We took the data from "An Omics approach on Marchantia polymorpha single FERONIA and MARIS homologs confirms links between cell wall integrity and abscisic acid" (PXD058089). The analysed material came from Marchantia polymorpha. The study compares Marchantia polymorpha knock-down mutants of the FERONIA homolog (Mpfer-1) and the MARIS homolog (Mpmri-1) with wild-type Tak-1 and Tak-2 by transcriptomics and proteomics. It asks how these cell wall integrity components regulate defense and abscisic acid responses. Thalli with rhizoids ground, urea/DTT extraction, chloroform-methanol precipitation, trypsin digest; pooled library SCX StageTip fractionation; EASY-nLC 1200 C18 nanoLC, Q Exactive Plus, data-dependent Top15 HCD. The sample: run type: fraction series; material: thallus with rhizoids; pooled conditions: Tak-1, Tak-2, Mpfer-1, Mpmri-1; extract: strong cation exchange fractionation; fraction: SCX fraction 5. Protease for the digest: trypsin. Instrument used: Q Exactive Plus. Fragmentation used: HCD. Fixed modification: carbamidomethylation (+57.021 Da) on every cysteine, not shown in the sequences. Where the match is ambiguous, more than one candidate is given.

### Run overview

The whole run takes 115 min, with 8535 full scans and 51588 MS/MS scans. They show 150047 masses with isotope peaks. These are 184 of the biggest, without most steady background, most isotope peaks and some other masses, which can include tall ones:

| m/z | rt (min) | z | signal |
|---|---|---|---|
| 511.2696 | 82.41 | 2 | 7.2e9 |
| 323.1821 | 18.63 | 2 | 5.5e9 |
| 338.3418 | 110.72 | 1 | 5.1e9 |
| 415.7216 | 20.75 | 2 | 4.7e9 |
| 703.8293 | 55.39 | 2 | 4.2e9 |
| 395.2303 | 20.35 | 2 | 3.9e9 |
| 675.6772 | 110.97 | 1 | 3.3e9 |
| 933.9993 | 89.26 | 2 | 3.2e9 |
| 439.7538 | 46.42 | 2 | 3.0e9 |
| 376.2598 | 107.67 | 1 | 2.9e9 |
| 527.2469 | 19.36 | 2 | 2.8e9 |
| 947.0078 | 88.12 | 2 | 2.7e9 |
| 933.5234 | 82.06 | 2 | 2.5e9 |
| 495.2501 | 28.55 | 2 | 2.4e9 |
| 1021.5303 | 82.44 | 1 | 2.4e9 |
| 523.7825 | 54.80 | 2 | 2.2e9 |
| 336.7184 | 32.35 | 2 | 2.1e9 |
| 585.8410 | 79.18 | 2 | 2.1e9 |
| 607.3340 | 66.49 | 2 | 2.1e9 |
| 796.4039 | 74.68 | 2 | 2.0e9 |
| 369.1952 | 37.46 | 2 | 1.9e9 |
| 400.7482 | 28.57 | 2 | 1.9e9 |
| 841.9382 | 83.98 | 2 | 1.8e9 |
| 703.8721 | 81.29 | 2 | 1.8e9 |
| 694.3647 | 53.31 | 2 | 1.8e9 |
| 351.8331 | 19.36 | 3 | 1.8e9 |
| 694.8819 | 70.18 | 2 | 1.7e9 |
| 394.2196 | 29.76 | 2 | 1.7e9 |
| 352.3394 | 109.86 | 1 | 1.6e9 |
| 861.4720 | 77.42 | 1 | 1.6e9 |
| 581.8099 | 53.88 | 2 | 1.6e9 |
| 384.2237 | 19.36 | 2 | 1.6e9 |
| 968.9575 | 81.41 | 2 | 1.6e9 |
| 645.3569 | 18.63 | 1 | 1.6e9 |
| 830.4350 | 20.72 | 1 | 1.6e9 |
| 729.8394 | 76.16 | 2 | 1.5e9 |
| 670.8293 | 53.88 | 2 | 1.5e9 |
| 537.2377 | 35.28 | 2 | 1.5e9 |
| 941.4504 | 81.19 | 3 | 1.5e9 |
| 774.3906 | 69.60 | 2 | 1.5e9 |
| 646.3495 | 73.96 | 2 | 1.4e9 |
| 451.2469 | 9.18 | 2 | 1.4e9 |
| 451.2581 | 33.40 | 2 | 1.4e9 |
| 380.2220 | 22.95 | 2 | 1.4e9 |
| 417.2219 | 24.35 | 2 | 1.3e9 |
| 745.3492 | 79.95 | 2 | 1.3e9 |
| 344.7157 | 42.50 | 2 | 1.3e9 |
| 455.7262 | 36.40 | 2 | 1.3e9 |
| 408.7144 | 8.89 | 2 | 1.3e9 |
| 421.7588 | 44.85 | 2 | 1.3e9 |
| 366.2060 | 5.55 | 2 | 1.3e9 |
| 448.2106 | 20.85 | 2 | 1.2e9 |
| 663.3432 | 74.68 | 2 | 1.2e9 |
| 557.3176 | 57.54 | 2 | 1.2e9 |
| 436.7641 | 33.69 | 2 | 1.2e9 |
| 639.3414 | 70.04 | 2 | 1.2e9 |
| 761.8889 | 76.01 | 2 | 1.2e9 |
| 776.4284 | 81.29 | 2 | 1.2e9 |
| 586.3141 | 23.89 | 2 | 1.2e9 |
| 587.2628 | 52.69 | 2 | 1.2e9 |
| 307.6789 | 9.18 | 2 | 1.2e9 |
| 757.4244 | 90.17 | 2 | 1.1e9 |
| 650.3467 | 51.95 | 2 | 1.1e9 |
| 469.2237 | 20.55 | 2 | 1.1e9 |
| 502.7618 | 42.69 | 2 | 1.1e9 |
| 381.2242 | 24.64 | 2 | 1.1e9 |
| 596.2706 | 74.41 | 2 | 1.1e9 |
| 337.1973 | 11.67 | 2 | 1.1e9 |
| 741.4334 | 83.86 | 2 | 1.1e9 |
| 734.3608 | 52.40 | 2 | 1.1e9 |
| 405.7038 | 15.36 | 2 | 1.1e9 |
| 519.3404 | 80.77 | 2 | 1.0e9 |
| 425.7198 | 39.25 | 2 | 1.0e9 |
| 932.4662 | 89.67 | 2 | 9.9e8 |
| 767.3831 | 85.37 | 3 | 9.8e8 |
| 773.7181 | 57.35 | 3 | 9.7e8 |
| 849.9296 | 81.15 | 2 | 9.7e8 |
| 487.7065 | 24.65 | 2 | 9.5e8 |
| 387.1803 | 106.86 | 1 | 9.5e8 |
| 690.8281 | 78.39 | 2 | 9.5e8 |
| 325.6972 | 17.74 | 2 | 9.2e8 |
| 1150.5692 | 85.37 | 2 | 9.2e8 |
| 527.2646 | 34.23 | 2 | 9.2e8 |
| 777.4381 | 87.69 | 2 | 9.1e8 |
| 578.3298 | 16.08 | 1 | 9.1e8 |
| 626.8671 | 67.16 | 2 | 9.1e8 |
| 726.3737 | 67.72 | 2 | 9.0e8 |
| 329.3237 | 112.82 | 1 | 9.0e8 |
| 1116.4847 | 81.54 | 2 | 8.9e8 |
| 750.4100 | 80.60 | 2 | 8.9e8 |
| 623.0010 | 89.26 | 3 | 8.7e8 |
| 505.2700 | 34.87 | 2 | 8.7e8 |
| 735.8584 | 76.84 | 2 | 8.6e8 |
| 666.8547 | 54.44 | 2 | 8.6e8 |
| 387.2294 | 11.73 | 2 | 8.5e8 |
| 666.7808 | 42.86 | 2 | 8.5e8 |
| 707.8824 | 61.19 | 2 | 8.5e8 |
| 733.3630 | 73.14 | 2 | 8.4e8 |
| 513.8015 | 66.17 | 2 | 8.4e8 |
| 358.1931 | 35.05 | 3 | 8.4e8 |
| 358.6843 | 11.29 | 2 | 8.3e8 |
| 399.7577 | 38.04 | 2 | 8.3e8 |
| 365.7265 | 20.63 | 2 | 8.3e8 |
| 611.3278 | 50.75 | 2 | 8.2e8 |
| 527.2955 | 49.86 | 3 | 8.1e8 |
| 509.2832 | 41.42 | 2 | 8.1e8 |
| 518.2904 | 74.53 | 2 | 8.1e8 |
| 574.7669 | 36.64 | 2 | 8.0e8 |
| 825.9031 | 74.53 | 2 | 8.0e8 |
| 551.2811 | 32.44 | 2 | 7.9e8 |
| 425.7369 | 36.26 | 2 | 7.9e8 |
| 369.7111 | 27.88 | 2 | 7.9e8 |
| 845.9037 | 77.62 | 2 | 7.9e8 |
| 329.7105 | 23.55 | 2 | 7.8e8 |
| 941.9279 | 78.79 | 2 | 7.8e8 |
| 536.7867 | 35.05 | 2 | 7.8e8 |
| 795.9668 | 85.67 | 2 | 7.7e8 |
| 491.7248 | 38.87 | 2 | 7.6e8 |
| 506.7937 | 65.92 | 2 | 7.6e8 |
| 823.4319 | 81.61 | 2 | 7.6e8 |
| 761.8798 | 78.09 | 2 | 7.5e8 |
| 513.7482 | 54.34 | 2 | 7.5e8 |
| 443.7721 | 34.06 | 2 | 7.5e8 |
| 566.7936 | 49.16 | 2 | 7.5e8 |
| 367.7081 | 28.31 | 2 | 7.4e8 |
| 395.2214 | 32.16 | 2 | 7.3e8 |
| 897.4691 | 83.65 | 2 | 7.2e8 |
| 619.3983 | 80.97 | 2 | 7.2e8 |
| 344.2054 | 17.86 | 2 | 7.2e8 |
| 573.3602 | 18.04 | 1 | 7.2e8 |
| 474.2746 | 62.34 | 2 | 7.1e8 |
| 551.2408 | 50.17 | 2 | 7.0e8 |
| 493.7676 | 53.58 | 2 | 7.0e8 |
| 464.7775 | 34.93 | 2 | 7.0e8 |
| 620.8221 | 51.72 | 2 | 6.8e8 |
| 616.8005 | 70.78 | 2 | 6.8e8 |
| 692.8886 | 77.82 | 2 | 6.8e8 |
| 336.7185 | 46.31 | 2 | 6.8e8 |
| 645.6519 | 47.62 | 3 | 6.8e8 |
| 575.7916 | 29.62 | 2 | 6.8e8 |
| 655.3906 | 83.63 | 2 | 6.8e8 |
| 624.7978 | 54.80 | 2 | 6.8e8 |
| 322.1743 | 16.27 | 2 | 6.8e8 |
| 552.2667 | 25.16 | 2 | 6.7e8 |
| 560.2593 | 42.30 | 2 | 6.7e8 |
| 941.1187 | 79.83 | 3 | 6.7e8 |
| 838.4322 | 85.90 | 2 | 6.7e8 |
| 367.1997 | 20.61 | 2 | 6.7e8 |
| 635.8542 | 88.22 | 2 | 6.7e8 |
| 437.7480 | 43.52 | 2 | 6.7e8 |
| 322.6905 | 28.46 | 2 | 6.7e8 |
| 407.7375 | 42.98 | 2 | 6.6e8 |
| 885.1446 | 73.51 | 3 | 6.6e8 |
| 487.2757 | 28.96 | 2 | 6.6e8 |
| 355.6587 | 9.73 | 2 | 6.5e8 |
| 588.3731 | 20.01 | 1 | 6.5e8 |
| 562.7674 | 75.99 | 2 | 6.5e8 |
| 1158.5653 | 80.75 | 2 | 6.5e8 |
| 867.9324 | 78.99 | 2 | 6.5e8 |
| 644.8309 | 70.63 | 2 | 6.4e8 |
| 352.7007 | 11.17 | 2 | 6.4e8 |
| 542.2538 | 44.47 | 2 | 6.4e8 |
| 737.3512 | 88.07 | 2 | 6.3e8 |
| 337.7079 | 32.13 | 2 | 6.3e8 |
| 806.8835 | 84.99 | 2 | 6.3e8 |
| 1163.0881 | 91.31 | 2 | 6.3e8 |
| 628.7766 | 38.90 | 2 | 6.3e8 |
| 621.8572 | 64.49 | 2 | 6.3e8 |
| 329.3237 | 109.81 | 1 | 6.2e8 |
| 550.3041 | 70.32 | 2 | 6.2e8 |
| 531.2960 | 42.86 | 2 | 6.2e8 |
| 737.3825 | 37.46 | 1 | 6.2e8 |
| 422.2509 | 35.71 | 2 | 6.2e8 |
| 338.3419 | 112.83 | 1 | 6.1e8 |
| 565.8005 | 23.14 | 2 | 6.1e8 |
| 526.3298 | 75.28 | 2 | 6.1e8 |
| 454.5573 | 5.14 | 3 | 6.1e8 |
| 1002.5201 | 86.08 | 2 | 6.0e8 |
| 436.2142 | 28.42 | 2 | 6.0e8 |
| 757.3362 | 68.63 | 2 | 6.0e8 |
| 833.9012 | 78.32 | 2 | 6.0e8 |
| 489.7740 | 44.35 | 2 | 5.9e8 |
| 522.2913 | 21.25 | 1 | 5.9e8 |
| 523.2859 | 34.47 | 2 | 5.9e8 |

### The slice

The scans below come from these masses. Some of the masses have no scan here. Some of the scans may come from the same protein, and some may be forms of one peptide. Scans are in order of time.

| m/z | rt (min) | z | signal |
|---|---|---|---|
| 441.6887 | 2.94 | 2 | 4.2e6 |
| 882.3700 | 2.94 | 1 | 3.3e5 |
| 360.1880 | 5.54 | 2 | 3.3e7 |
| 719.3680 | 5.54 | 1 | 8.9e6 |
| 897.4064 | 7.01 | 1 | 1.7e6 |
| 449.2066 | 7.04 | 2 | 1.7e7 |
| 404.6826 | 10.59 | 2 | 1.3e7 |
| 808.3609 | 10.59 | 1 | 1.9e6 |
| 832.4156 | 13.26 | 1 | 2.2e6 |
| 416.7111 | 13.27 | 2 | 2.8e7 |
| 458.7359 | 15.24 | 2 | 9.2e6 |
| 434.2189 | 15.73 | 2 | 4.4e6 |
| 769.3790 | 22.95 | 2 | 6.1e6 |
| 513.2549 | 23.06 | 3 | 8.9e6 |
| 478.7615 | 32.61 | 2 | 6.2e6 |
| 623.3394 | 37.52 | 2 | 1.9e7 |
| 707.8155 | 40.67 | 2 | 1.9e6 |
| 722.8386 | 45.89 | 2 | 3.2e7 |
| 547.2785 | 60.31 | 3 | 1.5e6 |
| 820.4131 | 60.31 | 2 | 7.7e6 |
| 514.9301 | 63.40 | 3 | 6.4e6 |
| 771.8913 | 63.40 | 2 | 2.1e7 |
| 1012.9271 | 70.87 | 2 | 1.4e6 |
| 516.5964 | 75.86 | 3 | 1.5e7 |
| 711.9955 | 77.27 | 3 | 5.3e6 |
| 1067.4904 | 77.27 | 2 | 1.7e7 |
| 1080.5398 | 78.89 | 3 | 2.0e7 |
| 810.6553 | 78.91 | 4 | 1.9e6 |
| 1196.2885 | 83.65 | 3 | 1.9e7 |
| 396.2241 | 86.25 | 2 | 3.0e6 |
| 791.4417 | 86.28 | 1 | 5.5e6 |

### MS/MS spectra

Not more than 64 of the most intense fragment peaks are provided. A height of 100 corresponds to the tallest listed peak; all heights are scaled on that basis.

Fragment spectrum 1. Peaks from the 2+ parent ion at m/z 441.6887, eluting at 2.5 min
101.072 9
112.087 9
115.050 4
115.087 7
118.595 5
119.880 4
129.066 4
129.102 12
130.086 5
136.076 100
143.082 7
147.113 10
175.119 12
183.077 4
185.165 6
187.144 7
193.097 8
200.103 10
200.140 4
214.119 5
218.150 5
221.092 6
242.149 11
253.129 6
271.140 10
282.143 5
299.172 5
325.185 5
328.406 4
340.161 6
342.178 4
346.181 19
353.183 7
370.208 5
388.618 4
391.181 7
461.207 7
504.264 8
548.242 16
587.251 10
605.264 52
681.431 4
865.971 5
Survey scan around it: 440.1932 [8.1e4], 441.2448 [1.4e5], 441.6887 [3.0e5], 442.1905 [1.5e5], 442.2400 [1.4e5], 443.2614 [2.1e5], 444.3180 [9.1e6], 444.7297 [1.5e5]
Ion assignments: 112.087 [imm. R-NH3]; 115.050 [b2]; 136.076 [imm. Y]; 175.119 [y1]; 193.097 [internal-GY-CO]; 221.092 [internal-GY]; 346.181 [y3]; 461.207 [y4]; 548.242 [y5]; 587.251 [y6-H2O]; 605.264 [y6]
Leading candidate: GGYGSDGNR
Confidence: 99%
Source protein: Uncharacterized protein (AXG93_2584s1480, A0A176VGN8)

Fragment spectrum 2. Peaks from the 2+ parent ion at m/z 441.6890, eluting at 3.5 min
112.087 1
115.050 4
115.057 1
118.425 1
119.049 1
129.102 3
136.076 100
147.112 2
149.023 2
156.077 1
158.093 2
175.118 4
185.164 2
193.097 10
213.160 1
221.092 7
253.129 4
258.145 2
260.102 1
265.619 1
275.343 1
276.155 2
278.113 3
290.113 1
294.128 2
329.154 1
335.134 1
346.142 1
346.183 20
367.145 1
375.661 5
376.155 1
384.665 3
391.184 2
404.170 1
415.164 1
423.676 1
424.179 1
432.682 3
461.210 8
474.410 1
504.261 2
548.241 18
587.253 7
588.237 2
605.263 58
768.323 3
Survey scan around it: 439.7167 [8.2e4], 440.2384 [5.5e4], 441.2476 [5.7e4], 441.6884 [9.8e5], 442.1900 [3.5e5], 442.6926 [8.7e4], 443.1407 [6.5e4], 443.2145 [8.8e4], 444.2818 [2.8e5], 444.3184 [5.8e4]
Same precursor as scan 1. Shared peaks include that scan's b2, y1, y3, y4, y5 and y6.
Ion assignments: 112.087 [imm. R-NH3]; 115.050 [b2]; 136.076 [imm. Y]; 158.093 [y1-NH3]; 175.118 [y1]; 193.097 [internal-GY-CO]; 221.092 [internal-GY]; 260.102 [b3-H2O]; 265.619 [y5-H2O++]; 278.113 [b3]; 294.128 [y6-H2O++]; 329.154 [y3-NH3]; 335.134 [b4]; 346.183 [y3]; 375.661 [y7-H2O++]; 376.155 [y7-NH3++]; 384.665 [y7++]; 404.170 [y8-H2O++]; 432.682 [parent-H2O++]; 461.210 [y4]; 548.241 [y5]; 587.253 [y6-H2O]; 588.237 [y6-NH3]; 605.263 [y6]; 768.323 [y7]
Leading candidate: GGYGSDGNR
Confidence: 99%
Source protein: Uncharacterized protein (AXG93_2584s1480, A0A176VGN8)

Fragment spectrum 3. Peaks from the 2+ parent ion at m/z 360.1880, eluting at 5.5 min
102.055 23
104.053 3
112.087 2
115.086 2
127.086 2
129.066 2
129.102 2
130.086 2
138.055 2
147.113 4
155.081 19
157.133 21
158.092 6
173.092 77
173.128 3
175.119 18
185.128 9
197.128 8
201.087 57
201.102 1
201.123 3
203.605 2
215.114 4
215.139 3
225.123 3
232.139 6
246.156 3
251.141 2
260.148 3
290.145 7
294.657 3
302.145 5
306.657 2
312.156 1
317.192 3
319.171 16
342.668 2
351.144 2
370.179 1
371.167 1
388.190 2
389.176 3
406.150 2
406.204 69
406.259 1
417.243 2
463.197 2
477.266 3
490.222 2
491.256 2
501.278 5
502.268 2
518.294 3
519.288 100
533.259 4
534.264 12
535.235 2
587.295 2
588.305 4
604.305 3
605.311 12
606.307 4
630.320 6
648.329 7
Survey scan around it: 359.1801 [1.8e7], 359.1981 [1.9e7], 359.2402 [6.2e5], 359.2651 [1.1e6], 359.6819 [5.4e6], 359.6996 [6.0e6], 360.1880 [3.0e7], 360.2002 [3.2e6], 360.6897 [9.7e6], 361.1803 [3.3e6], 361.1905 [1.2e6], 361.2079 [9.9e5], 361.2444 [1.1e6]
Ion assignments: 102.055 [imm. E]; 112.087 [imm. R-NH3]; 158.092 [y1-NH3]; 173.092 [a2]; 173.128 [internal-LS-CO]; 175.119 [y1]; 201.087 [b2]; 201.123 [internal-LS]; 203.605 [y4++]; 215.114 [y2-NH3]; 232.139 [y2]; 251.141 [y5-H2O++]; 260.148 [y5++]; 302.145 [y3-NH3]; 319.171 [y3]; 388.190 [y4-H2O]; 389.176 [y4-NH3]; 406.204 [y4]; 501.278 [y5-H2O]; 519.288 [y5]; 630.320 [y6-H2O]; 648.329 [y6]
Leading candidate: AELSSGR
Confidence: 99%
Source protein: Uncharacterized protein (AXG93_2584s1480, A0A176VGN8)

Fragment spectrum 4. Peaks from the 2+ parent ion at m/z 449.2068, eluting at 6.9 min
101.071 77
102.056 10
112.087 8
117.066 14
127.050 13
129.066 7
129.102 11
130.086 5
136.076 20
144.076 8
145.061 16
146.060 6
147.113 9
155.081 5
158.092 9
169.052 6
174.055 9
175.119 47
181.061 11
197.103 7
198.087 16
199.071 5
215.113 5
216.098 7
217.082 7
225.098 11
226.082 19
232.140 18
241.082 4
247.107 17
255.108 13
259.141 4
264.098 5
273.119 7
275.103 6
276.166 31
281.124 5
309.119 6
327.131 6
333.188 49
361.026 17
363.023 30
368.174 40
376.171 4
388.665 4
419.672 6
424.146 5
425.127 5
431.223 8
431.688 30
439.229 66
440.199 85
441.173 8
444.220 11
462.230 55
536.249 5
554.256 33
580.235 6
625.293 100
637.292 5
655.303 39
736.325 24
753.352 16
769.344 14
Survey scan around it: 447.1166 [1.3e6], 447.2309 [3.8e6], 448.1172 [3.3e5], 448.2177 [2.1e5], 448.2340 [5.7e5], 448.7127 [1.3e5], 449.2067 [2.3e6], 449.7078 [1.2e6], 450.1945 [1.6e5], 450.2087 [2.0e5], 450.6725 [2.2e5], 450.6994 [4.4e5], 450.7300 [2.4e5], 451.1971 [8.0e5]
Ion assignments: 101.071 [imm. Q]; 102.056 [imm. E]; 112.087 [imm. R-NH3]; 117.066 [a2]; 127.050 [b2-H2O]; 136.076 [imm. Y]; 145.061 [b2]; 158.092 [y1-NH3]; 175.119 [y1]; 198.087 [internal-SQ-H2O]; 215.113 [y2-NH3]; 216.098 [internal-SQ]; 232.140 [y2]; 255.108 [b3-H2O]; 273.119 [b3]; 333.188 [y3]; 368.174 [y6-H2O++]; 440.199 [parent-H2O++]; 444.220 [y4-H2O]; 462.230 [y4]; 625.293 [y5]; 736.325 [y6-NH3]; 753.352 [y6]
Leading candidate: GSQYETGR
Confidence: 99%
Source protein: Uncharacterized protein (AXG93_2584s1480, A0A176VGN8)

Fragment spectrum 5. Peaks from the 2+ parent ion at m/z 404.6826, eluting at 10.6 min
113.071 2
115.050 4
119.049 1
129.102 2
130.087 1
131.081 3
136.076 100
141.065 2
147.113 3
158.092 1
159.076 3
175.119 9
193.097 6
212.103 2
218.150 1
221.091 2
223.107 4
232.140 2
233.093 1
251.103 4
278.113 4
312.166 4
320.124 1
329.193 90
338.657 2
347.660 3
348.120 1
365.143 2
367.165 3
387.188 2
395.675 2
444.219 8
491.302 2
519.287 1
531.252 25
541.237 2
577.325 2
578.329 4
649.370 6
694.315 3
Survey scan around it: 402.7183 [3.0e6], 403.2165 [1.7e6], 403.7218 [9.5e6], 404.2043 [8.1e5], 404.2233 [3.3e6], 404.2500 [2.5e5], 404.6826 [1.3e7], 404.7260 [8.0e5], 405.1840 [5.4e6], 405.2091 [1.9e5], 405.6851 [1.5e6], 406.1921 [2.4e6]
Ion assignments: 115.050 [b2]; 136.076 [imm. Y]; 158.092 [y1-NH3]; 175.119 [y1]; 193.097 [internal-GY-CO]; 221.091 [internal-GY]; 223.107 [internal-YS-CO]; 232.140 [y2]; 233.093 [internal-YS-H2O]; 251.103 [internal-YS]; 278.113 [b3]; 312.166 [y3-NH3]; 329.193 [y3]; 338.657 [y6-H2O++]; 347.660 [y6++]; 365.143 [b4]; 367.165 [y7-H2O++]; 395.675 [parent-H2O++]; 444.219 [y4]; 531.252 [y5]; 694.315 [y6]
Leading candidate: GGYSDPGR
Confidence: 99%
Source protein: Uncharacterized protein (AXG93_2584s1480, A0A176VGN8)

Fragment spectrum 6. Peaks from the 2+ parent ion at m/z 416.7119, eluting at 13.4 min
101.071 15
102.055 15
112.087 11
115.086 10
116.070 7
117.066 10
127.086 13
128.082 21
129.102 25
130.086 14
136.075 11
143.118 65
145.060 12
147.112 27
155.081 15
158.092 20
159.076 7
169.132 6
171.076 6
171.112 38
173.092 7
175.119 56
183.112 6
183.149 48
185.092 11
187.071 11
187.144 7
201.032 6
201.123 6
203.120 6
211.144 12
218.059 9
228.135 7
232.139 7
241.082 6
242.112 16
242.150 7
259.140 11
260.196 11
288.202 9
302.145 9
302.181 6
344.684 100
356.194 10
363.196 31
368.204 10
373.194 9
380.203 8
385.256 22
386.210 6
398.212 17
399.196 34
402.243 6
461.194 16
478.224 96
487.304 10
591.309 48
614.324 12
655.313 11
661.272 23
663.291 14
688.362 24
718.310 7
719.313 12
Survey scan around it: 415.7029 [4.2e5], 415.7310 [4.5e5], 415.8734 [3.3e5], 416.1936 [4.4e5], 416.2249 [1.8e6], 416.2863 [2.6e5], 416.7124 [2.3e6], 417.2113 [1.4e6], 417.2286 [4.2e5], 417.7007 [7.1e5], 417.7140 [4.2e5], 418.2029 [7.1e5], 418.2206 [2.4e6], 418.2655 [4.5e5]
Ion assignments: 112.087 [imm. R-NH3]; 117.066 [a2]; 145.060 [b2]; 158.092 [y1-NH3]; 175.119 [y1]; 242.112 [b3]; 259.140 [y2-NH3]; 344.684 [y6++]; 363.196 [y3]; 373.194 [y7++]; 461.194 [y4-NH3]; 478.224 [y4]; 591.309 [y5]; 688.362 [y6]
Leading candidate: SGPIDSTR
Confidence: 95%
Source protein: Uncharacterized protein (AXG93_2584s1480, A0A176VGN8)

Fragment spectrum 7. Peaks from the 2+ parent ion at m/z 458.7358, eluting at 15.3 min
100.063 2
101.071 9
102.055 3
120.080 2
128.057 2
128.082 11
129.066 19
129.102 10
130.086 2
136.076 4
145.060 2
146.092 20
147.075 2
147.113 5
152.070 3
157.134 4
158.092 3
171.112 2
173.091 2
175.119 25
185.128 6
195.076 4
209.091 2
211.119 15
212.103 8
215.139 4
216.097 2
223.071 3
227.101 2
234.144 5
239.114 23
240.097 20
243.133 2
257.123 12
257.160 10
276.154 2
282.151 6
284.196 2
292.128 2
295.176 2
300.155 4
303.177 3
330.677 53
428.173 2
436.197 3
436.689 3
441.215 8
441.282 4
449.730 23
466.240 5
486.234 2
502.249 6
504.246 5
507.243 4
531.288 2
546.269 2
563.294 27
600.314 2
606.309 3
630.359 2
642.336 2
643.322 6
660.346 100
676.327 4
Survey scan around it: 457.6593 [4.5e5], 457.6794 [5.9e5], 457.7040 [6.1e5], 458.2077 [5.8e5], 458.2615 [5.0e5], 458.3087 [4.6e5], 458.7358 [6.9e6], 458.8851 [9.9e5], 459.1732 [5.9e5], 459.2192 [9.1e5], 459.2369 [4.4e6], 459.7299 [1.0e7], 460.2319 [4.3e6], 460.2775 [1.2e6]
Ion assignments: 101.071 [a1]; 136.076 [imm. Y]; 158.092 [y1-NH3]; 175.119 [y1]; 239.114 [b2-H2O]; 240.097 [b2-NH3]; 257.123 [b2]; 282.151 [y4++]; 292.128 [internal-YQ]; 303.177 [y2]; 330.677 [y5++]; 449.730 [parent-H2O++]; 466.240 [y3]; 486.234 [internal-QPPY]; 546.269 [y4-NH3]; 563.294 [y4]; 643.322 [y5-NH3]; 660.346 [y5]
Leading candidate: QQPPYQR
Confidence: 99%
Source protein: Uncharacterized protein (AXG93_2584s1480, A0A176VGN8)

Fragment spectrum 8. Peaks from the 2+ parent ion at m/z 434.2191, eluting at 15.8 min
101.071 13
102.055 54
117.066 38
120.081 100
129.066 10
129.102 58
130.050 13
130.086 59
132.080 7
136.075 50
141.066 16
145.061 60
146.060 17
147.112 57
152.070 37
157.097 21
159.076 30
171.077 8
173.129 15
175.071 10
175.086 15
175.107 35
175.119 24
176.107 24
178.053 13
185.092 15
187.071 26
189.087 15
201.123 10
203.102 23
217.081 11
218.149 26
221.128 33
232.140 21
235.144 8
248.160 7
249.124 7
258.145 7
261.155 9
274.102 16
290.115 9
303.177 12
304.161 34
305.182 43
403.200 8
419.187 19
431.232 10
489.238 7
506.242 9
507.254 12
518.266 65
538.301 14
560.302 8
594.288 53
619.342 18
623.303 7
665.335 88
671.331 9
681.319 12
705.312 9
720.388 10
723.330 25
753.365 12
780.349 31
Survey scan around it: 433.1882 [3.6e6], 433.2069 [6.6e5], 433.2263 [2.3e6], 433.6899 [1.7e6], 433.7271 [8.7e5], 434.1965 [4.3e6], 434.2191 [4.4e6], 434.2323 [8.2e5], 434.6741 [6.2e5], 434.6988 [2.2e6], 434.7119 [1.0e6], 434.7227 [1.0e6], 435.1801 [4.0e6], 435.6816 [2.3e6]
Ion assignments: 101.071 [imm. Q]; 120.081 [imm. F]; 175.107 [a2]; 175.119 [y1]; 185.092 [b2-H2O]; 203.102 [b2]; 232.140 [y2]; 303.177 [y3]; 419.187 [b4-H2O]; 431.232 [y4]; 518.266 [y5]; 665.335 [y6]
Leading candidate: TTFSQAGR
Confidence: 99%
Source protein: Uncharacterized protein (AXG93_2584s1480, A0A176VGN8)

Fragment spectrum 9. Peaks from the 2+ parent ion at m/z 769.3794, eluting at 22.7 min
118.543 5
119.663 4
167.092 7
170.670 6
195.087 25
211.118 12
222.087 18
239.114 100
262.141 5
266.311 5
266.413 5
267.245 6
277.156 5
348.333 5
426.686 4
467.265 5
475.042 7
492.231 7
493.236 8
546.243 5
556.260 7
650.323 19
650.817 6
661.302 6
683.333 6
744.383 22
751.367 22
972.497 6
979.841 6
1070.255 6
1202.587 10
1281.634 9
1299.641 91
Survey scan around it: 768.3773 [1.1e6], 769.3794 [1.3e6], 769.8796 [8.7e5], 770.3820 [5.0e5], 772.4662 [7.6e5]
Ion assignments: 211.118 [a2]; 239.114 [b2]; 556.260 [internal-PTEVE]; 650.323 [y12++]; 744.383 [y7]; 972.497 [y9]; 1202.587 [y11]; 1281.634 [y12-H2O]; 1299.641 [y12]
Leading candidate: THPTEVEPVEGSQK
Confidence: 90%
Source protein: Uncharacterized protein (AXG93_2584s1480, A0A176VGN8)

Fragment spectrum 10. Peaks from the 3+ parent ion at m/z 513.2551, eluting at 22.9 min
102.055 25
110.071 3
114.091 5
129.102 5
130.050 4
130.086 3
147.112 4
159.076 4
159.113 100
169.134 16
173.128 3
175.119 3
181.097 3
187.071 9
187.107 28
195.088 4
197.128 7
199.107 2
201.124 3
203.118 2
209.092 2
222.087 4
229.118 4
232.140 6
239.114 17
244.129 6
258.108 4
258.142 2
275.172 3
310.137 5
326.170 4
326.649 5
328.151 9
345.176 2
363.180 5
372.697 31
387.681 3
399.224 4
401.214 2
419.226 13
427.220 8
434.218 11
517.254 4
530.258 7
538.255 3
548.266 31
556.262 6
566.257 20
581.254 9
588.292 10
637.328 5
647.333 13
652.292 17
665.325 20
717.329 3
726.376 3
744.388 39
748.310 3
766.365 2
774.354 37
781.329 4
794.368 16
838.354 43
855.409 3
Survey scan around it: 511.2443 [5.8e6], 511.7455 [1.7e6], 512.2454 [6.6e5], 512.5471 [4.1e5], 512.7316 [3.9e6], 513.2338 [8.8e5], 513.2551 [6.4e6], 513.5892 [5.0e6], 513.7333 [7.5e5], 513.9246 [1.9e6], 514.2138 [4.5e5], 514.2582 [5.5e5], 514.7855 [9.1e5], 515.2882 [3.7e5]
Ion assignments: 102.055 [imm. E]; 110.071 [imm. H]; 129.102 [y1-H2O]; 130.086 [y1-NH3]; 147.112 [y1]; 239.114 [b2]; 258.142 [y2-NH3]; 275.172 [y2]; 310.137 [internal-PTE-H2O]; 326.170 [internal-VEP]; 328.151 [internal-PTE]; 345.176 [y3-NH3]; 372.697 [y7++]; 401.214 [y4-H2O]; 419.226 [y4]; 427.220 [internal-PTEV]; 530.258 [y5-H2O]; 548.266 [y5]; 556.262 [internal-PTEVE]; 566.257 [b5]; 637.328 [a6]; 647.333 [y6]; 665.325 [b6]; 726.376 [y7-H2O]; 744.388 [y7]; 794.368 [b7]; 855.409 [y8-H2O]
Leading candidate: THPTEVEPVEGSQK
Confidence: 99%
Source protein: Uncharacterized protein (AXG93_2584s1480, A0A176VGN8)
Looks chimeric with: SVGEAM[Oxidation]AMGR/2 at m/z 512.73, with 175.119 [y1]; 187.107 [b2]; 232.140 [y2]; 244.129 [b3]; 363.180 [y3]; 434.218 [y4]; 581.254 [y5]; 652.292 [y6]; 781.329 [y7]; 838.354 [y8]

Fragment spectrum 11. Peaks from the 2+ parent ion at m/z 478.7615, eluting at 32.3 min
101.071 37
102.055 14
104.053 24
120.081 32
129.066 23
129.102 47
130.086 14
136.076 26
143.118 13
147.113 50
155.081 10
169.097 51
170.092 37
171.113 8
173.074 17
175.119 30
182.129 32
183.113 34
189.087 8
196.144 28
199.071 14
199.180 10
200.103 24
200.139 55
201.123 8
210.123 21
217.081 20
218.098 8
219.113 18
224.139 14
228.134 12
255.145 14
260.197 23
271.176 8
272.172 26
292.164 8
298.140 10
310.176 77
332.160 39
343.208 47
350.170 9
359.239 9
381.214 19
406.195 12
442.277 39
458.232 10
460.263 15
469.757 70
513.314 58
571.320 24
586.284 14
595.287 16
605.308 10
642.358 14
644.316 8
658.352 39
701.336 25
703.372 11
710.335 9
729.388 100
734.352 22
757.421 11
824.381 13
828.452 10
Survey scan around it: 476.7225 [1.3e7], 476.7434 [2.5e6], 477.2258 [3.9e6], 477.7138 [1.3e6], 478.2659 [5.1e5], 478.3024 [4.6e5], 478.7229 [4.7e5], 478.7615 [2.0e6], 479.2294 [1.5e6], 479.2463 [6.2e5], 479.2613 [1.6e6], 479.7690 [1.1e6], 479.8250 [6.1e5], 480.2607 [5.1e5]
Ion assignments: 101.071 [a2]; 129.066 [b2]; 175.119 [y1]; 200.103 [b3]; 359.239 [y3]; 469.757 [parent-H2O++]; 571.320 [y5]; 658.352 [y6]; 757.421 [y7]; 828.452 [y8]
Leading candidate: AGAVSPDIAR
Confidence: 99%
Source protein: Uncharacterized protein (AXG93_2584s1480, A0A176VGN8)

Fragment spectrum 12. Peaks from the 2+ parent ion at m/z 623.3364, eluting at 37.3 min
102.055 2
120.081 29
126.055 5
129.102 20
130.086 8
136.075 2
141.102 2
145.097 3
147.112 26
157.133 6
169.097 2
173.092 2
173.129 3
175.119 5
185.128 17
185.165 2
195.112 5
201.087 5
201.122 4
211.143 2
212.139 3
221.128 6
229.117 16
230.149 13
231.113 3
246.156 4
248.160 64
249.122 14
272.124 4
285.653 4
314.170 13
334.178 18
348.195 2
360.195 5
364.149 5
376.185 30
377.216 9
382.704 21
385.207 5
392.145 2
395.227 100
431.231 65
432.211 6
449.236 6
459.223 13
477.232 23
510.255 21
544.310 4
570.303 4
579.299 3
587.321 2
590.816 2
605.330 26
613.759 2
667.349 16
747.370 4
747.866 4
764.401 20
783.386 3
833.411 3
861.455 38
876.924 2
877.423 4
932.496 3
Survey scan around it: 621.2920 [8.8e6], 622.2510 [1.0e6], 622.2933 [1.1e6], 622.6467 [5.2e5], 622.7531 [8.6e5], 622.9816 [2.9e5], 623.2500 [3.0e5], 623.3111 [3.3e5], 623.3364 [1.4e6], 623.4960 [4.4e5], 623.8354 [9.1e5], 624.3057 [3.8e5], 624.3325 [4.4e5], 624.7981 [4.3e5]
Ion assignments: 102.055 [imm. E]; 157.133 [a2]; 175.119 [y1]; 185.128 [b2]; 272.124 [internal-AEA]; 285.653 [y6++]; 314.170 [b3]; 334.178 [y7++]; 382.704 [y8++]; 385.207 [b4]; 431.231 [y9++]; 570.303 [y6]; 667.349 [y7]; 747.370 [y8-NH3]; 764.401 [y8]; 861.455 [y9]; 932.496 [y10]
Leading candidate: LAEAPPPPPGSGR
Confidence: 90%
Source protein: Uncharacterized protein (AXG93_2584s1480, A0A176VGN8)

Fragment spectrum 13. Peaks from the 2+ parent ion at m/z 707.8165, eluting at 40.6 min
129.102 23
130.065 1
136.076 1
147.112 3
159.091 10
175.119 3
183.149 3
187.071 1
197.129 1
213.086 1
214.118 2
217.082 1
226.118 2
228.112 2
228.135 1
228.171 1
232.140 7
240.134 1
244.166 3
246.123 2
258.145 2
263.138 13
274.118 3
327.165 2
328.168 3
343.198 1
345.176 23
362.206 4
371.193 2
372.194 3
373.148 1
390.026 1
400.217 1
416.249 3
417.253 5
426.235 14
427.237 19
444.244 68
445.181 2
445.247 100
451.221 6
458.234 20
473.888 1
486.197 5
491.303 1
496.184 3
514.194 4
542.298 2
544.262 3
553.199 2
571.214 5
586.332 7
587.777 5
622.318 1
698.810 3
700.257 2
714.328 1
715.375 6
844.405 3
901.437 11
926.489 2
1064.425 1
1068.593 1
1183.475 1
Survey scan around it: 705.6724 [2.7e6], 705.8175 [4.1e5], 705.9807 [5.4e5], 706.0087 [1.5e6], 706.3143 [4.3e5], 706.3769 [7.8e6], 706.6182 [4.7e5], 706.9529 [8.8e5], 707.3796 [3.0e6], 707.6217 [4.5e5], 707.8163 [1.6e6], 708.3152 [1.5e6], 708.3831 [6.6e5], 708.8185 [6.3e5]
Ion assignments: 159.091 [imm. W]; 175.119 [y1]; 213.086 [a2]; 232.140 [y2]; 373.148 [internal-WGE]; 451.221 [y8++]; 458.234 [y4]; 486.197 [a4]; 496.184 [b4-H2O]; 514.194 [b4]; 544.262 [y9++]; 553.199 [b5-H2O]; 571.214 [b5]; 586.332 [y5]; 587.777 [y10++]; 698.810 [parent-H2O++]; 700.257 [b6]; 715.375 [y6]; 901.437 [y8]
Leading candidate: [Gln->pyro-Glu]-QESWGEEKPEGR
Confidence: 99%
Source protein: Uncharacterized protein (AXG93_2584s1480, A0A176VGN8)

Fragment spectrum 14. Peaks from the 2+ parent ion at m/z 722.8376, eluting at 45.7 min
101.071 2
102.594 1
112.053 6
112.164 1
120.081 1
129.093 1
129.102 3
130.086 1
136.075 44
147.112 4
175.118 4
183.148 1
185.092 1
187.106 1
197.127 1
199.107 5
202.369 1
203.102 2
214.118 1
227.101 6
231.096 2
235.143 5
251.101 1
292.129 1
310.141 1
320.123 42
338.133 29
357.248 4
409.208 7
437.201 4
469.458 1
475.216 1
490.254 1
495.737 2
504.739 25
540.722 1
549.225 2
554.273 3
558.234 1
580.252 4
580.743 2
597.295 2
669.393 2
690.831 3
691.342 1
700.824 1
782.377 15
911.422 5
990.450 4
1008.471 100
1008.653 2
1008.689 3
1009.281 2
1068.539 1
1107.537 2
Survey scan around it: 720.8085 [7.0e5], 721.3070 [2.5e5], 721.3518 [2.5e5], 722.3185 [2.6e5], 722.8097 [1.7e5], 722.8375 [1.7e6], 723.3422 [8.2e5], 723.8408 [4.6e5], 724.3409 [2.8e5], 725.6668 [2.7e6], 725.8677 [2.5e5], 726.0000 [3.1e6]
Ion assignments: 136.075 [imm. Y]; 175.118 [y1]; 197.127 [internal-VP]; 199.107 [internal-PE-CO]; 227.101 [internal-PE]; 251.101 [internal-SY]; 310.141 [a3]; 320.123 [b3-H2O]; 338.133 [b3]; 409.208 [a4]; 437.201 [b4]; 495.737 [y10-H2O++]; 504.739 [y10++]; 554.273 [y11++]; 597.295 [y5]; 782.377 [y8]; 911.422 [y9]; 1008.471 [y10]; 1107.537 [y11]
Leading candidate: SSYVPEGGATAYSR
Confidence: 90%
Source protein: Uncharacterized protein (AXG93_2584s1480, A0A176VGN8)

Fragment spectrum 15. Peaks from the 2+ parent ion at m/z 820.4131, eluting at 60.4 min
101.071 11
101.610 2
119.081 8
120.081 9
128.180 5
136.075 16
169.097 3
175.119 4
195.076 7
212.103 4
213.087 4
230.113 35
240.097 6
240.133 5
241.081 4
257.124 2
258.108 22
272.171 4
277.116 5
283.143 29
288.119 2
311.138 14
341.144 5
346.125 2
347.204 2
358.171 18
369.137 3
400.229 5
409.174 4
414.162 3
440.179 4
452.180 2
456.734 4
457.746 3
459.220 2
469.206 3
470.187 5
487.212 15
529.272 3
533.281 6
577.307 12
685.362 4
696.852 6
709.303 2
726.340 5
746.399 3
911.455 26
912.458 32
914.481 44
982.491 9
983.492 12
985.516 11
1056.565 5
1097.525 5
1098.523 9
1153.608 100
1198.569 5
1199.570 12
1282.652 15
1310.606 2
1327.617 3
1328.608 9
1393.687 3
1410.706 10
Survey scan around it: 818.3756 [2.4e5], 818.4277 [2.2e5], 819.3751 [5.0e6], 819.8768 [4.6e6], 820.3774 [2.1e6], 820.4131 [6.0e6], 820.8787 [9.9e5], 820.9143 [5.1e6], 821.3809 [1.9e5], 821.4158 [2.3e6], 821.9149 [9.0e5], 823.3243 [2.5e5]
Ion assignments: 101.071 [imm. Q]; 169.097 [internal-PA]; 175.119 [y1]; 212.103 [b2-H2O]; 213.087 [b2-NH3]; 230.113 [b2]; 240.097 [internal-QE-H2O]; 240.133 [internal-PAA]; 257.124 [internal-QQ]; 258.108 [internal-QE]; 341.144 [b3-NH3]; 347.204 [y3]; 358.171 [b3]; 457.746 [y8++]; 459.220 [a4]; 469.206 [b4-H2O]; 470.187 [b4-NH3]; 487.212 [b4]; 533.281 [y4]; 577.307 [y11++]; 696.852 [y13-H2O++]; 726.340 [b7]; 746.399 [y6]; 914.481 [y8]; 985.516 [y9]; 1056.565 [y10]; 1153.608 [y11]; 1282.652 [y12]; 1393.687 [y13-NH3]; 1410.706 [y13]
Leading candidate: TQQEPAAPANVWTAR
Confidence: 99%
Source protein: Uncharacterized protein (AXG93_2584s1480, A0A176VGN8)

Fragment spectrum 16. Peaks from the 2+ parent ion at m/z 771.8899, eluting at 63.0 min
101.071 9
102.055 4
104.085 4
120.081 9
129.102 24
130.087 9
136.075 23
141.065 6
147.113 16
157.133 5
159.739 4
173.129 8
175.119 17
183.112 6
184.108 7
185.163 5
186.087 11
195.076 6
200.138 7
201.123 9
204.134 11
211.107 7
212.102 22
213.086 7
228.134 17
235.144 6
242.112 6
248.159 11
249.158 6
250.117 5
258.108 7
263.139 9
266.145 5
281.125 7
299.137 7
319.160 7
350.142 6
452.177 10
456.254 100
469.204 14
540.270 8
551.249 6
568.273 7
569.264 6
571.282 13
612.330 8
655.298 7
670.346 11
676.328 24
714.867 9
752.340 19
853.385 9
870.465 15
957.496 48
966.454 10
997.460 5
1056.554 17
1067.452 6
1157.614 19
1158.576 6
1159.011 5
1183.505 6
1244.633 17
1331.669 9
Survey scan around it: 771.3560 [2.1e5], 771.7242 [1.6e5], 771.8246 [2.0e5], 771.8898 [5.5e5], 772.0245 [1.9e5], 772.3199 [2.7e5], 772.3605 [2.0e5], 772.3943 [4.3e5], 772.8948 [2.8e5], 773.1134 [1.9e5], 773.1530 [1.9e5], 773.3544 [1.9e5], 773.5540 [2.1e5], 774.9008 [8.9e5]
Ion assignments: 173.129 [internal-TV-CO]; 175.119 [y1]; 183.112 [internal-TV-H2O]; 184.108 [a2]; 195.076 [b2-NH3]; 201.123 [internal-TV]; 212.102 [b2]; 213.086 [internal-DP]; 281.125 [b3-H2O]; 299.137 [b3]; 456.254 [y4]; 469.204 [b5-H2O]; 568.273 [b6-H2O]; 569.264 [b6-NH3]; 571.282 [y5]; 655.298 [b7-H2O]; 670.346 [y6]; 714.867 [y14++]; 870.465 [y8]; 957.496 [y9]; 1056.554 [y10]; 1157.614 [y11]; 1244.633 [y12]; 1331.669 [y13]
Leading candidate: NPSSTVSSLVDPSPR
Confidence: 99%
Source protein: Uncharacterized protein (AXG93_2584s1480, A0A176VGN8)

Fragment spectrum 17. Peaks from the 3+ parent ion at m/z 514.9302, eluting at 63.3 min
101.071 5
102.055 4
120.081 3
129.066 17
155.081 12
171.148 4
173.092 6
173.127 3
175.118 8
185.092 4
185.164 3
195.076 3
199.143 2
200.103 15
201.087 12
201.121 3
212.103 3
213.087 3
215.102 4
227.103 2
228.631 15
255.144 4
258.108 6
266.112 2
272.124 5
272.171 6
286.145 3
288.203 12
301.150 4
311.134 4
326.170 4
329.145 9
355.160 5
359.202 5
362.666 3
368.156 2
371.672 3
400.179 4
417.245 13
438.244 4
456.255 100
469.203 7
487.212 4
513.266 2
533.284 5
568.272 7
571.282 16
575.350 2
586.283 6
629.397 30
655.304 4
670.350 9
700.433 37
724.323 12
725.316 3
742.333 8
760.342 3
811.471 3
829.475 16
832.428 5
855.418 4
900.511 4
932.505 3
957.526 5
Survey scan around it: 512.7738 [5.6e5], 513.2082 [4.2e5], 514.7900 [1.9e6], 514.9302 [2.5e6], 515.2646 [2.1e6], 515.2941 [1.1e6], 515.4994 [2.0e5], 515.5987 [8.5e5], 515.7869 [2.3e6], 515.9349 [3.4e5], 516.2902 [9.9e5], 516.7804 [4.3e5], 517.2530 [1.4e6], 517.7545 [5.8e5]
Same neutral mass as scan 16, in a different charge state and at about the same time. Recurring here: scan 16's b2, y1, y4, y5 and y6.
Ion assignments: 173.127 [internal-TV-CO]; 175.118 [y1]; 185.092 [internal-PS]; 195.076 [b2-NH3]; 201.121 [internal-TV]; 212.103 [b2]; 213.087 [internal-DP]; 215.102 [internal-VD]; 228.631 [y4++]; 255.144 [y2-NH3]; 272.124 [internal-PSS]; 272.171 [y2]; 286.145 [y5++]; 359.202 [y3]; 368.156 [b4-H2O]; 438.244 [y4-H2O]; 456.255 [y4]; 469.203 [b5-H2O]; 487.212 [b5]; 568.272 [b6-H2O]; 571.282 [y5]; 586.283 [b6]; 655.304 [b7-H2O]; 670.350 [y6]; 742.333 [b8-H2O]; 760.342 [b8]; 855.418 [b9-H2O]
Leading candidate: NPSSTVSSLVDPSPR
Confidence: 99%
Source protein: Uncharacterized protein (AXG93_2584s1480, A0A176VGN8)
Looks chimeric with: AGAEALVELR/2 at m/z 514.79, with 129.066 [b2]; 200.103 [b3]; 288.203 [y2]; 329.145 [b4]; 400.179 [b5]; 417.245 [y3]; 513.266 [b6]; 629.397 [y5]; 700.433 [y6]; 829.475 [y7]; 900.511 [y8]

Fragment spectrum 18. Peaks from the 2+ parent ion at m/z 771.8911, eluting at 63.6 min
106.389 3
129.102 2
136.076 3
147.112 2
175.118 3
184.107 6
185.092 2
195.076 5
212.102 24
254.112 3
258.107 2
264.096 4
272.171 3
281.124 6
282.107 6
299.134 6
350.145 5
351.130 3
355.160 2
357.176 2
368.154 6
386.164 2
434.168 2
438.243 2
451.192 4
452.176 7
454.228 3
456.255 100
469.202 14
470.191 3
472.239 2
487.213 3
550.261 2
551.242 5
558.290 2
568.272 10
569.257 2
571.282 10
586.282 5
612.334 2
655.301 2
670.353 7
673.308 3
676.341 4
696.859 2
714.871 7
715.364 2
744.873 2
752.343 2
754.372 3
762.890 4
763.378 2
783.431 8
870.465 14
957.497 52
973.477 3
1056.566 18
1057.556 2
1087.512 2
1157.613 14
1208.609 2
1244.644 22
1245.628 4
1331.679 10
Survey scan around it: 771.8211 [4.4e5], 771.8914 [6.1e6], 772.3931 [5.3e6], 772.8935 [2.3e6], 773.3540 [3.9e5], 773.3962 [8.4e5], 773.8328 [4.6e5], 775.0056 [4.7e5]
The same neutral mass as scan 17, in a different charge state and at about the same time. Recurring here: that scan's b2, b5, b6, y1, y2, y4, y5 and y6.
Ion assignments: 175.118 [y1]; 184.107 [a2]; 185.092 [internal-PS]; 195.076 [b2-NH3]; 212.102 [b2]; 272.171 [y2]; 281.124 [b3-H2O]; 282.107 [b3-NH3]; 299.134 [b3]; 368.154 [b4-H2O]; 386.164 [b4]; 438.243 [y4-H2O]; 456.255 [y4]; 469.202 [b5-H2O]; 470.191 [b5-NH3]; 472.239 [internal-PSSTV]; 487.213 [b5]; 558.290 [a6]; 568.272 [b6-H2O]; 569.257 [b6-NH3]; 571.282 [y5]; 586.282 [b6]; 655.301 [b7-H2O]; 670.353 [y6]; 673.308 [b7]; 714.871 [y14++]; 762.890 [parent-H2O++]; 763.378 [parent-NH3++]; 783.431 [y7]; 870.465 [y8]; 957.497 [y9]; 1056.566 [y10]; 1157.613 [y11]; 1244.644 [y12]; 1331.679 [y13]
Leading candidate: NPSSTVSSLVDPSPR
Confidence: 99%
Source protein: Uncharacterized protein (AXG93_2584s1480, A0A176VGN8)

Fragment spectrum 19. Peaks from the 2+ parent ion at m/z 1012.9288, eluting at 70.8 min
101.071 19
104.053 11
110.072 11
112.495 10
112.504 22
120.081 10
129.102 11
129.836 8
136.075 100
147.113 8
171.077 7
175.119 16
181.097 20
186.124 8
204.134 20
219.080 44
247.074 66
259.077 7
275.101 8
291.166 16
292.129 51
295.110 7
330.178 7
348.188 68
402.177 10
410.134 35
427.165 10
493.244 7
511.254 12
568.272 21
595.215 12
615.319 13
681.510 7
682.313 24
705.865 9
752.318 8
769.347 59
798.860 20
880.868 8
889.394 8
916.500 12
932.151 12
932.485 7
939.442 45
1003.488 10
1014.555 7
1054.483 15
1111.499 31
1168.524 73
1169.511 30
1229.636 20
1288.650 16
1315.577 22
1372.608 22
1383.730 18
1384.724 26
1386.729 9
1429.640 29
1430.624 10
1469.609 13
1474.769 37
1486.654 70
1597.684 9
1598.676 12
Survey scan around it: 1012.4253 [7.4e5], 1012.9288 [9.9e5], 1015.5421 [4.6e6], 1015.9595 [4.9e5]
Ion assignments: 101.071 [imm. Q]; 104.053 [imm. M]; 120.081 [imm. F]; 129.102 [y1-H2O]; 136.075 [imm. Y]; 147.113 [y1]; 186.124 [y2-H2O]; 204.134 [y2]; 219.080 [a2]; 247.074 [b2]; 291.166 [y3]; 292.129 [internal-YQ]; 295.110 [internal-MY]; 330.178 [y4-H2O]; 348.188 [y4]; 410.134 [b3]; 493.244 [y5-H2O]; 511.254 [y5]; 568.272 [y6]; 595.215 [b5]; 682.313 [y7]; 752.318 [y8-NH3]; 769.347 [y8]; 798.860 [y18-H2O++]; 880.868 [y19-NH3++]; 889.394 [y19++]; 939.442 [y10]; 1054.483 [y11]; 1111.499 [y12]; 1168.524 [y13]; 1315.577 [y14]; 1372.608 [y15]; 1429.640 [y16]; 1486.654 [y17]; 1597.684 [y18-NH3]; 1598.676 [y18-NH3 isotope]
Leading candidate: DMYQGGGFGGDGLSNGYGSGK isolated at M+1
Confidence: 99%
Source protein: Uncharacterized protein (AXG93_2584s1480, A0A176VGN8)

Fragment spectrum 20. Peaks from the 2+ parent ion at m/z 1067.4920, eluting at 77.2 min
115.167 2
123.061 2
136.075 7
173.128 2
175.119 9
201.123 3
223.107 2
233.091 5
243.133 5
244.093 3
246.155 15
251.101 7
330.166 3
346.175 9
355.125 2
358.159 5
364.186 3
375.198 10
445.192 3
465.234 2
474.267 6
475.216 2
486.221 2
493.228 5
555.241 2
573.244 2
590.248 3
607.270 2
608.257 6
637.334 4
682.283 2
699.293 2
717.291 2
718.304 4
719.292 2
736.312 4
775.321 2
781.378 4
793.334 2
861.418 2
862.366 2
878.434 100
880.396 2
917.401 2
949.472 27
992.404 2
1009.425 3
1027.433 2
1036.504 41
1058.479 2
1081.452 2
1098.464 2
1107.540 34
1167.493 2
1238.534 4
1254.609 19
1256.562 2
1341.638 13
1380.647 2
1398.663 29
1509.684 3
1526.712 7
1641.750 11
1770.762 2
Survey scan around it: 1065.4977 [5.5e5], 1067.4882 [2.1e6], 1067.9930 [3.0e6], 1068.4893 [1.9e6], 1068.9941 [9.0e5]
Ion assignments: 136.075 [imm. Y]; 173.128 [internal-SL-CO]; 175.119 [y1]; 201.123 [internal-SL]; 223.107 [a2]; 233.091 [b2-H2O]; 243.133 [internal-LE]; 244.093 [internal-DQ]; 246.155 [y2]; 251.101 [b2]; 330.166 [internal-SLE]; 346.175 [b3-H2O]; 358.159 [internal-LED]; 364.186 [b3]; 375.198 [y3]; 445.192 [internal-SLED]; 465.234 [a4]; 474.267 [y4]; 475.216 [b4-H2O]; 486.221 [internal-LEDQ]; 493.228 [b4]; 590.248 [b5-H2O]; 608.257 [b5]; 637.334 [y5]; 718.304 [b6-H2O]; 719.292 [b6-NH3]; 736.312 [b6]; 775.321 [b7-H2O]; 781.378 [y7]; 793.334 [b7]; 878.434 [y8]; 949.472 [y9]; 1009.425 [b9-H2O]; 1027.433 [b9]; 1036.504 [y10]; 1058.479 [parent-H2O++]; 1081.452 [b10-NH3]; 1098.464 [b10]; 1107.540 [y11]; 1167.493 [b11-H2O]; 1238.534 [b12-H2O]; 1254.609 [y12]; 1341.638 [y13]; 1380.647 [y14-H2O]; 1398.663 [y14]; 1509.684 [y15-NH3]; 1526.712 [y15]; 1641.750 [y16]
Leading candidate: YSLEDQGSFASAPGSYVEAR
Confidence: 99%
Source protein: Uncharacterized protein (AXG93_2584s1480, A0A176VGN8)

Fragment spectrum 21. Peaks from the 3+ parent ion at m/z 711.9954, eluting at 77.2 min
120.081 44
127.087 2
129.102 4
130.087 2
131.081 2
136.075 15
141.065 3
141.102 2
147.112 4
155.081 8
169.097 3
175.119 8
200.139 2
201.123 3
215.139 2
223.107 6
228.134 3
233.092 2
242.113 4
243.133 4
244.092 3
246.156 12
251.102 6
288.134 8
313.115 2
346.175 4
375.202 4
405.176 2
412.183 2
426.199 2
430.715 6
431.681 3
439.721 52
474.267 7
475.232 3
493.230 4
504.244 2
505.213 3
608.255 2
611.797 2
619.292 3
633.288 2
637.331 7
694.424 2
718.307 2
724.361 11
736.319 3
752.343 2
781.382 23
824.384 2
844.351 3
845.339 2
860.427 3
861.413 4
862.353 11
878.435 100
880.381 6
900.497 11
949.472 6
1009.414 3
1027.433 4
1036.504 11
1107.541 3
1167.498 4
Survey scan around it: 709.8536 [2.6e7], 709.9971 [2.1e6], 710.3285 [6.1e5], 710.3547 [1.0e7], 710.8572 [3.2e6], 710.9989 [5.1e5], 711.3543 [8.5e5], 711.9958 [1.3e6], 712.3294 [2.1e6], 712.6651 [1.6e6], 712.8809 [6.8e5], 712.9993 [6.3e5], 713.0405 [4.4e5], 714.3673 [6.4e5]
The same neutral mass as scan 20, at another charge and at about the same time. Shared peaks include that scan's y3, y4, y5, y7, y8, y9, y10 and y11.
Ion assignments: 120.081 [imm. F]; 127.087 [internal-PG-CO]; 136.075 [imm. Y]; 141.102 [internal-AP-CO]; 155.081 [internal-PG]; 169.097 [internal-AP]; 175.119 [y1]; 201.123 [internal-SL]; 215.139 [internal-LE-CO]; 223.107 [a2]; 233.092 [b2-H2O]; 242.113 [internal-PGS]; 243.133 [internal-LE]; 244.092 [internal-DQ]; 246.156 [y2]; 251.102 [b2]; 346.175 [b3-H2O]; 375.202 [y3]; 405.176 [internal-PGSY]; 430.715 [y8-H2O++]; 439.721 [y8++]; 474.267 [y4]; 493.230 [b4]; 504.244 [internal-PGSYV]; 608.255 [b5]; 619.292 [y12-NH3++]; 633.288 [internal-PGSYVE]; 637.331 [y5]; 718.307 [b6-H2O]; 724.361 [y6]; 736.319 [b6]; 781.382 [y7]; 860.427 [y8-H2O]; 861.413 [y8-NH3]; 862.353 [b8-H2O]; 878.435 [y8]; 949.472 [y9]; 1027.433 [b9]; 1036.504 [y10]; 1107.541 [y11]; 1167.498 [b11-H2O]
Leading candidate: YSLEDQGSFASAPGSYVEAR
Confidence: 99%
Source protein: Uncharacterized protein (AXG93_2584s1480, A0A176VGN8)

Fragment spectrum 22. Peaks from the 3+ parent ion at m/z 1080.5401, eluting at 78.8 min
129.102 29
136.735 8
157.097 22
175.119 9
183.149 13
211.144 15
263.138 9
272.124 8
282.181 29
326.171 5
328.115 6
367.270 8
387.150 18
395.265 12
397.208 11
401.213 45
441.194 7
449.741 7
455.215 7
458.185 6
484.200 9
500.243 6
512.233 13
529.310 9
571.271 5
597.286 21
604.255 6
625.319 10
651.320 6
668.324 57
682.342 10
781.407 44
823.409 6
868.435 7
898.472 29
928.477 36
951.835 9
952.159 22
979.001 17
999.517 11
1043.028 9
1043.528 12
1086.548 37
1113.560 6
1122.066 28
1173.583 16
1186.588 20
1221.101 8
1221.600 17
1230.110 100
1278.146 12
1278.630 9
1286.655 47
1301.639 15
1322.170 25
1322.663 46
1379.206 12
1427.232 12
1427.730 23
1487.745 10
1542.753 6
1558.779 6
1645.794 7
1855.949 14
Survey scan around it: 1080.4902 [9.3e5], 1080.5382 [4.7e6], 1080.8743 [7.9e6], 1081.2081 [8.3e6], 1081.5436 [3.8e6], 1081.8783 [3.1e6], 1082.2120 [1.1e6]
Ion assignments: 129.102 [a2]; 157.097 [b2]; 175.119 [y1]; 183.149 [internal-PL-CO]; 211.144 [internal-PL]; 272.124 [b3]; 282.181 [internal-PLA]; 326.171 [internal-DPL]; 328.115 [internal-DDP]; 387.150 [b4]; 395.265 [internal-PLAI]; 397.208 [internal-DPLA]; 401.213 [y3]; 441.194 [internal-DDPL]; 449.741 [y8++]; 484.200 [b5]; 529.310 [y4]; 597.286 [b6]; 651.320 [y12++]; 668.324 [b7]; 781.407 [b8]; 823.409 [y16++]; 868.435 [b9]; 898.472 [y8]; 928.477 [y18++]; 979.001 [y19++]; 999.517 [y9]; 1043.028 [y20++]; 1043.528 [y20++ isotope]; 1086.548 [y10]; 1113.560 [y22-NH3++]; 1122.066 [y22++]; 1173.583 [y11]; 1186.588 [y23++]; 1221.101 [y24-H2O++]; 1221.600 [y24-H2O++ isotope]; 1230.110 [y24++]; 1286.655 [y25++]; 1301.639 [y12]; 1322.170 [y26++]; 1322.663 [y26++ isotope]; 1427.232 [y28++]; 1427.730 [y28++ isotope]; 1487.745 [y14]; 1558.779 [y15]; 1855.949 [y18]
Leading candidate: GVDDPLAISEASQTPLSASVQSSTPNSAKPER
Confidence: 99%
Source protein: Uncharacterized protein (AXG93_2584s1480, A0A176VGN8)

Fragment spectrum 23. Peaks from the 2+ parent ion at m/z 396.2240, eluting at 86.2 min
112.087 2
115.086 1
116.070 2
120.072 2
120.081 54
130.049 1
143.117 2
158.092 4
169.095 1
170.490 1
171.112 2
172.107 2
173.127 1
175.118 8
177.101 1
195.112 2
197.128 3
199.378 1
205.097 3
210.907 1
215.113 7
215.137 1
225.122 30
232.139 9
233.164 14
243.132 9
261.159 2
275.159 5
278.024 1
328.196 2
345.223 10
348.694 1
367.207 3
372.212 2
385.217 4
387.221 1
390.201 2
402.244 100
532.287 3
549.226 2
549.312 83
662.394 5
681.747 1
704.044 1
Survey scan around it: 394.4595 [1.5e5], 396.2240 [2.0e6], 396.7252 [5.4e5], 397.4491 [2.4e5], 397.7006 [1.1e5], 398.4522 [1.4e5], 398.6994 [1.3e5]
Ion assignments: 112.087 [imm. R-NH3]; 120.081 [imm. F]; 130.049 [b1]; 143.117 [internal-GL-CO]; 158.092 [y1-NH3]; 171.112 [internal-GL]; 175.118 [y1]; 177.101 [internal-FG-CO]; 205.097 [internal-FG]; 215.113 [y2-NH3]; 215.137 [a2]; 225.122 [b2-H2O]; 232.139 [y2]; 233.164 [internal-LF-CO]; 243.132 [b2]; 261.159 [internal-LF]; 275.159 [y5++]; 328.196 [y3-NH3]; 345.223 [y3]; 385.217 [y4-NH3]; 387.221 [parent-H2O++]; 390.201 [b3]; 402.244 [y4]; 532.287 [y5-NH3]; 549.312 [y5]; 662.394 [y6]
Leading candidate: [Acetyl]-SLFGLGR
Confidence: 99%
Source protein: MOB kinase activator-like 1A (AXG93_3751s1010, A0A176VZN3)

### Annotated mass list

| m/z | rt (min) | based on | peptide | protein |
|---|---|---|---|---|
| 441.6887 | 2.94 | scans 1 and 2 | GGYGSDGNR | Uncharacterized protein (A0A176VGN8) |
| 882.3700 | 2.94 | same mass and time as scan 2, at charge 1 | GGYGSDGNR | Uncharacterized protein (A0A176VGN8) |
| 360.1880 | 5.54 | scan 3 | AELSSGR | Uncharacterized protein (A0A176VGN8) |
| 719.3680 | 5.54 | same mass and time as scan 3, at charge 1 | AELSSGR | Uncharacterized protein (A0A176VGN8) |
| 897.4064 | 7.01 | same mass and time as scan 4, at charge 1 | GSQYETGR | Uncharacterized protein (A0A176VGN8) |
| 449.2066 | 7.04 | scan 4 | GSQYETGR | Uncharacterized protein (A0A176VGN8) |
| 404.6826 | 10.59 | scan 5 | GGYSDPGR | Uncharacterized protein (A0A176VGN8) |
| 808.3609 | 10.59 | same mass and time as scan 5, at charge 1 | GGYSDPGR | Uncharacterized protein (A0A176VGN8) |
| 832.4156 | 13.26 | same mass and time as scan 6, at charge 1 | SGPIDSTR | Uncharacterized protein (A0A176VGN8) |
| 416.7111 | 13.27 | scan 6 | SGPIDSTR | Uncharacterized protein (A0A176VGN8) |
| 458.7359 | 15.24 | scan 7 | QQPPYQR | Uncharacterized protein (A0A176VGN8) |
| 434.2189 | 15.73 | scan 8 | TTFSQAGR | Uncharacterized protein (A0A176VGN8) |
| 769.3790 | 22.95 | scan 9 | THPTEVEPVEGSQK | Uncharacterized protein (A0A176VGN8) |
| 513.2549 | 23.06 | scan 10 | THPTEVEPVEGSQK | Uncharacterized protein (A0A176VGN8) |
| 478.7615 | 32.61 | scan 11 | AGAVSPDIAR | Uncharacterized protein (A0A176VGN8) |
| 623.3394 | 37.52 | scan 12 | LAEAPPPPPGSGR | Uncharacterized protein (A0A176VGN8) |
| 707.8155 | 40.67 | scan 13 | [Gln->pyro-Glu]-QESWGEEKPEGR | Uncharacterized protein (A0A176VGN8) |
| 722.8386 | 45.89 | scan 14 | SSYVPEGGATAYSR | Uncharacterized protein (A0A176VGN8) |
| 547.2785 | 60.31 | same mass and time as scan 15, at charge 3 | TQQEPAAPANVWTAR | Uncharacterized protein (A0A176VGN8) |
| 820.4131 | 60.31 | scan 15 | TQQEPAAPANVWTAR | Uncharacterized protein (A0A176VGN8) |
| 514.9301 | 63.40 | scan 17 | NPSSTVSSLVDPSPR | Uncharacterized protein (A0A176VGN8) |
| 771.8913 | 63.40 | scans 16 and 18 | NPSSTVSSLVDPSPR | Uncharacterized protein (A0A176VGN8) |
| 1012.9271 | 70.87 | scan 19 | DMYQGGGFGGDGLSNGYGSGK isolated at M+1 | Uncharacterized protein (A0A176VGN8) |
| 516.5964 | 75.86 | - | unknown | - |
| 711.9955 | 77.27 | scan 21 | YSLEDQGSFASAPGSYVEAR | Uncharacterized protein (A0A176VGN8) |
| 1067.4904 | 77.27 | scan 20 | YSLEDQGSFASAPGSYVEAR | Uncharacterized protein (A0A176VGN8) |
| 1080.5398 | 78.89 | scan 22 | GVDDPLAISEASQTPLSASVQSSTPNSAKPER | Uncharacterized protein (A0A176VGN8) |
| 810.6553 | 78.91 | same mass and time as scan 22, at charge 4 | GVDDPLAISEASQTPLSASVQSSTPNSAKPER | Uncharacterized protein (A0A176VGN8) |
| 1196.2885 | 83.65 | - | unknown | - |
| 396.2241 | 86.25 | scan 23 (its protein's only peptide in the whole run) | [Acetyl]-SLFGLGR | MOB kinase activator-like 1A (A0A176VZN3) (rests on one peptide) |
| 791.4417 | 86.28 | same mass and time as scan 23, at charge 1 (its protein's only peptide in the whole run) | [Acetyl]-SLFGLGR | MOB kinase activator-like 1A (A0A176VZN3) (rests on one peptide) |

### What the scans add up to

- Scans 1, 2, 3, 4, 5, 6, 7, 8, 9, 10, 11, 12, 13, 14, 15, 16, 17, 18, 19, 20, 21 and 22: 17 peptides of Uncharacterized protein (AXG93_2584s1480, A0A176VGN8). These scans cover residues 132-151, 199-205, 261-275, 393-400, 473-480, 536-543, 575-588, 593-601, 621-630, 639-646, 743-756, 776-807, 816-827, 917-931, 1010-1043 and 1059-1065 of its 1089 residues.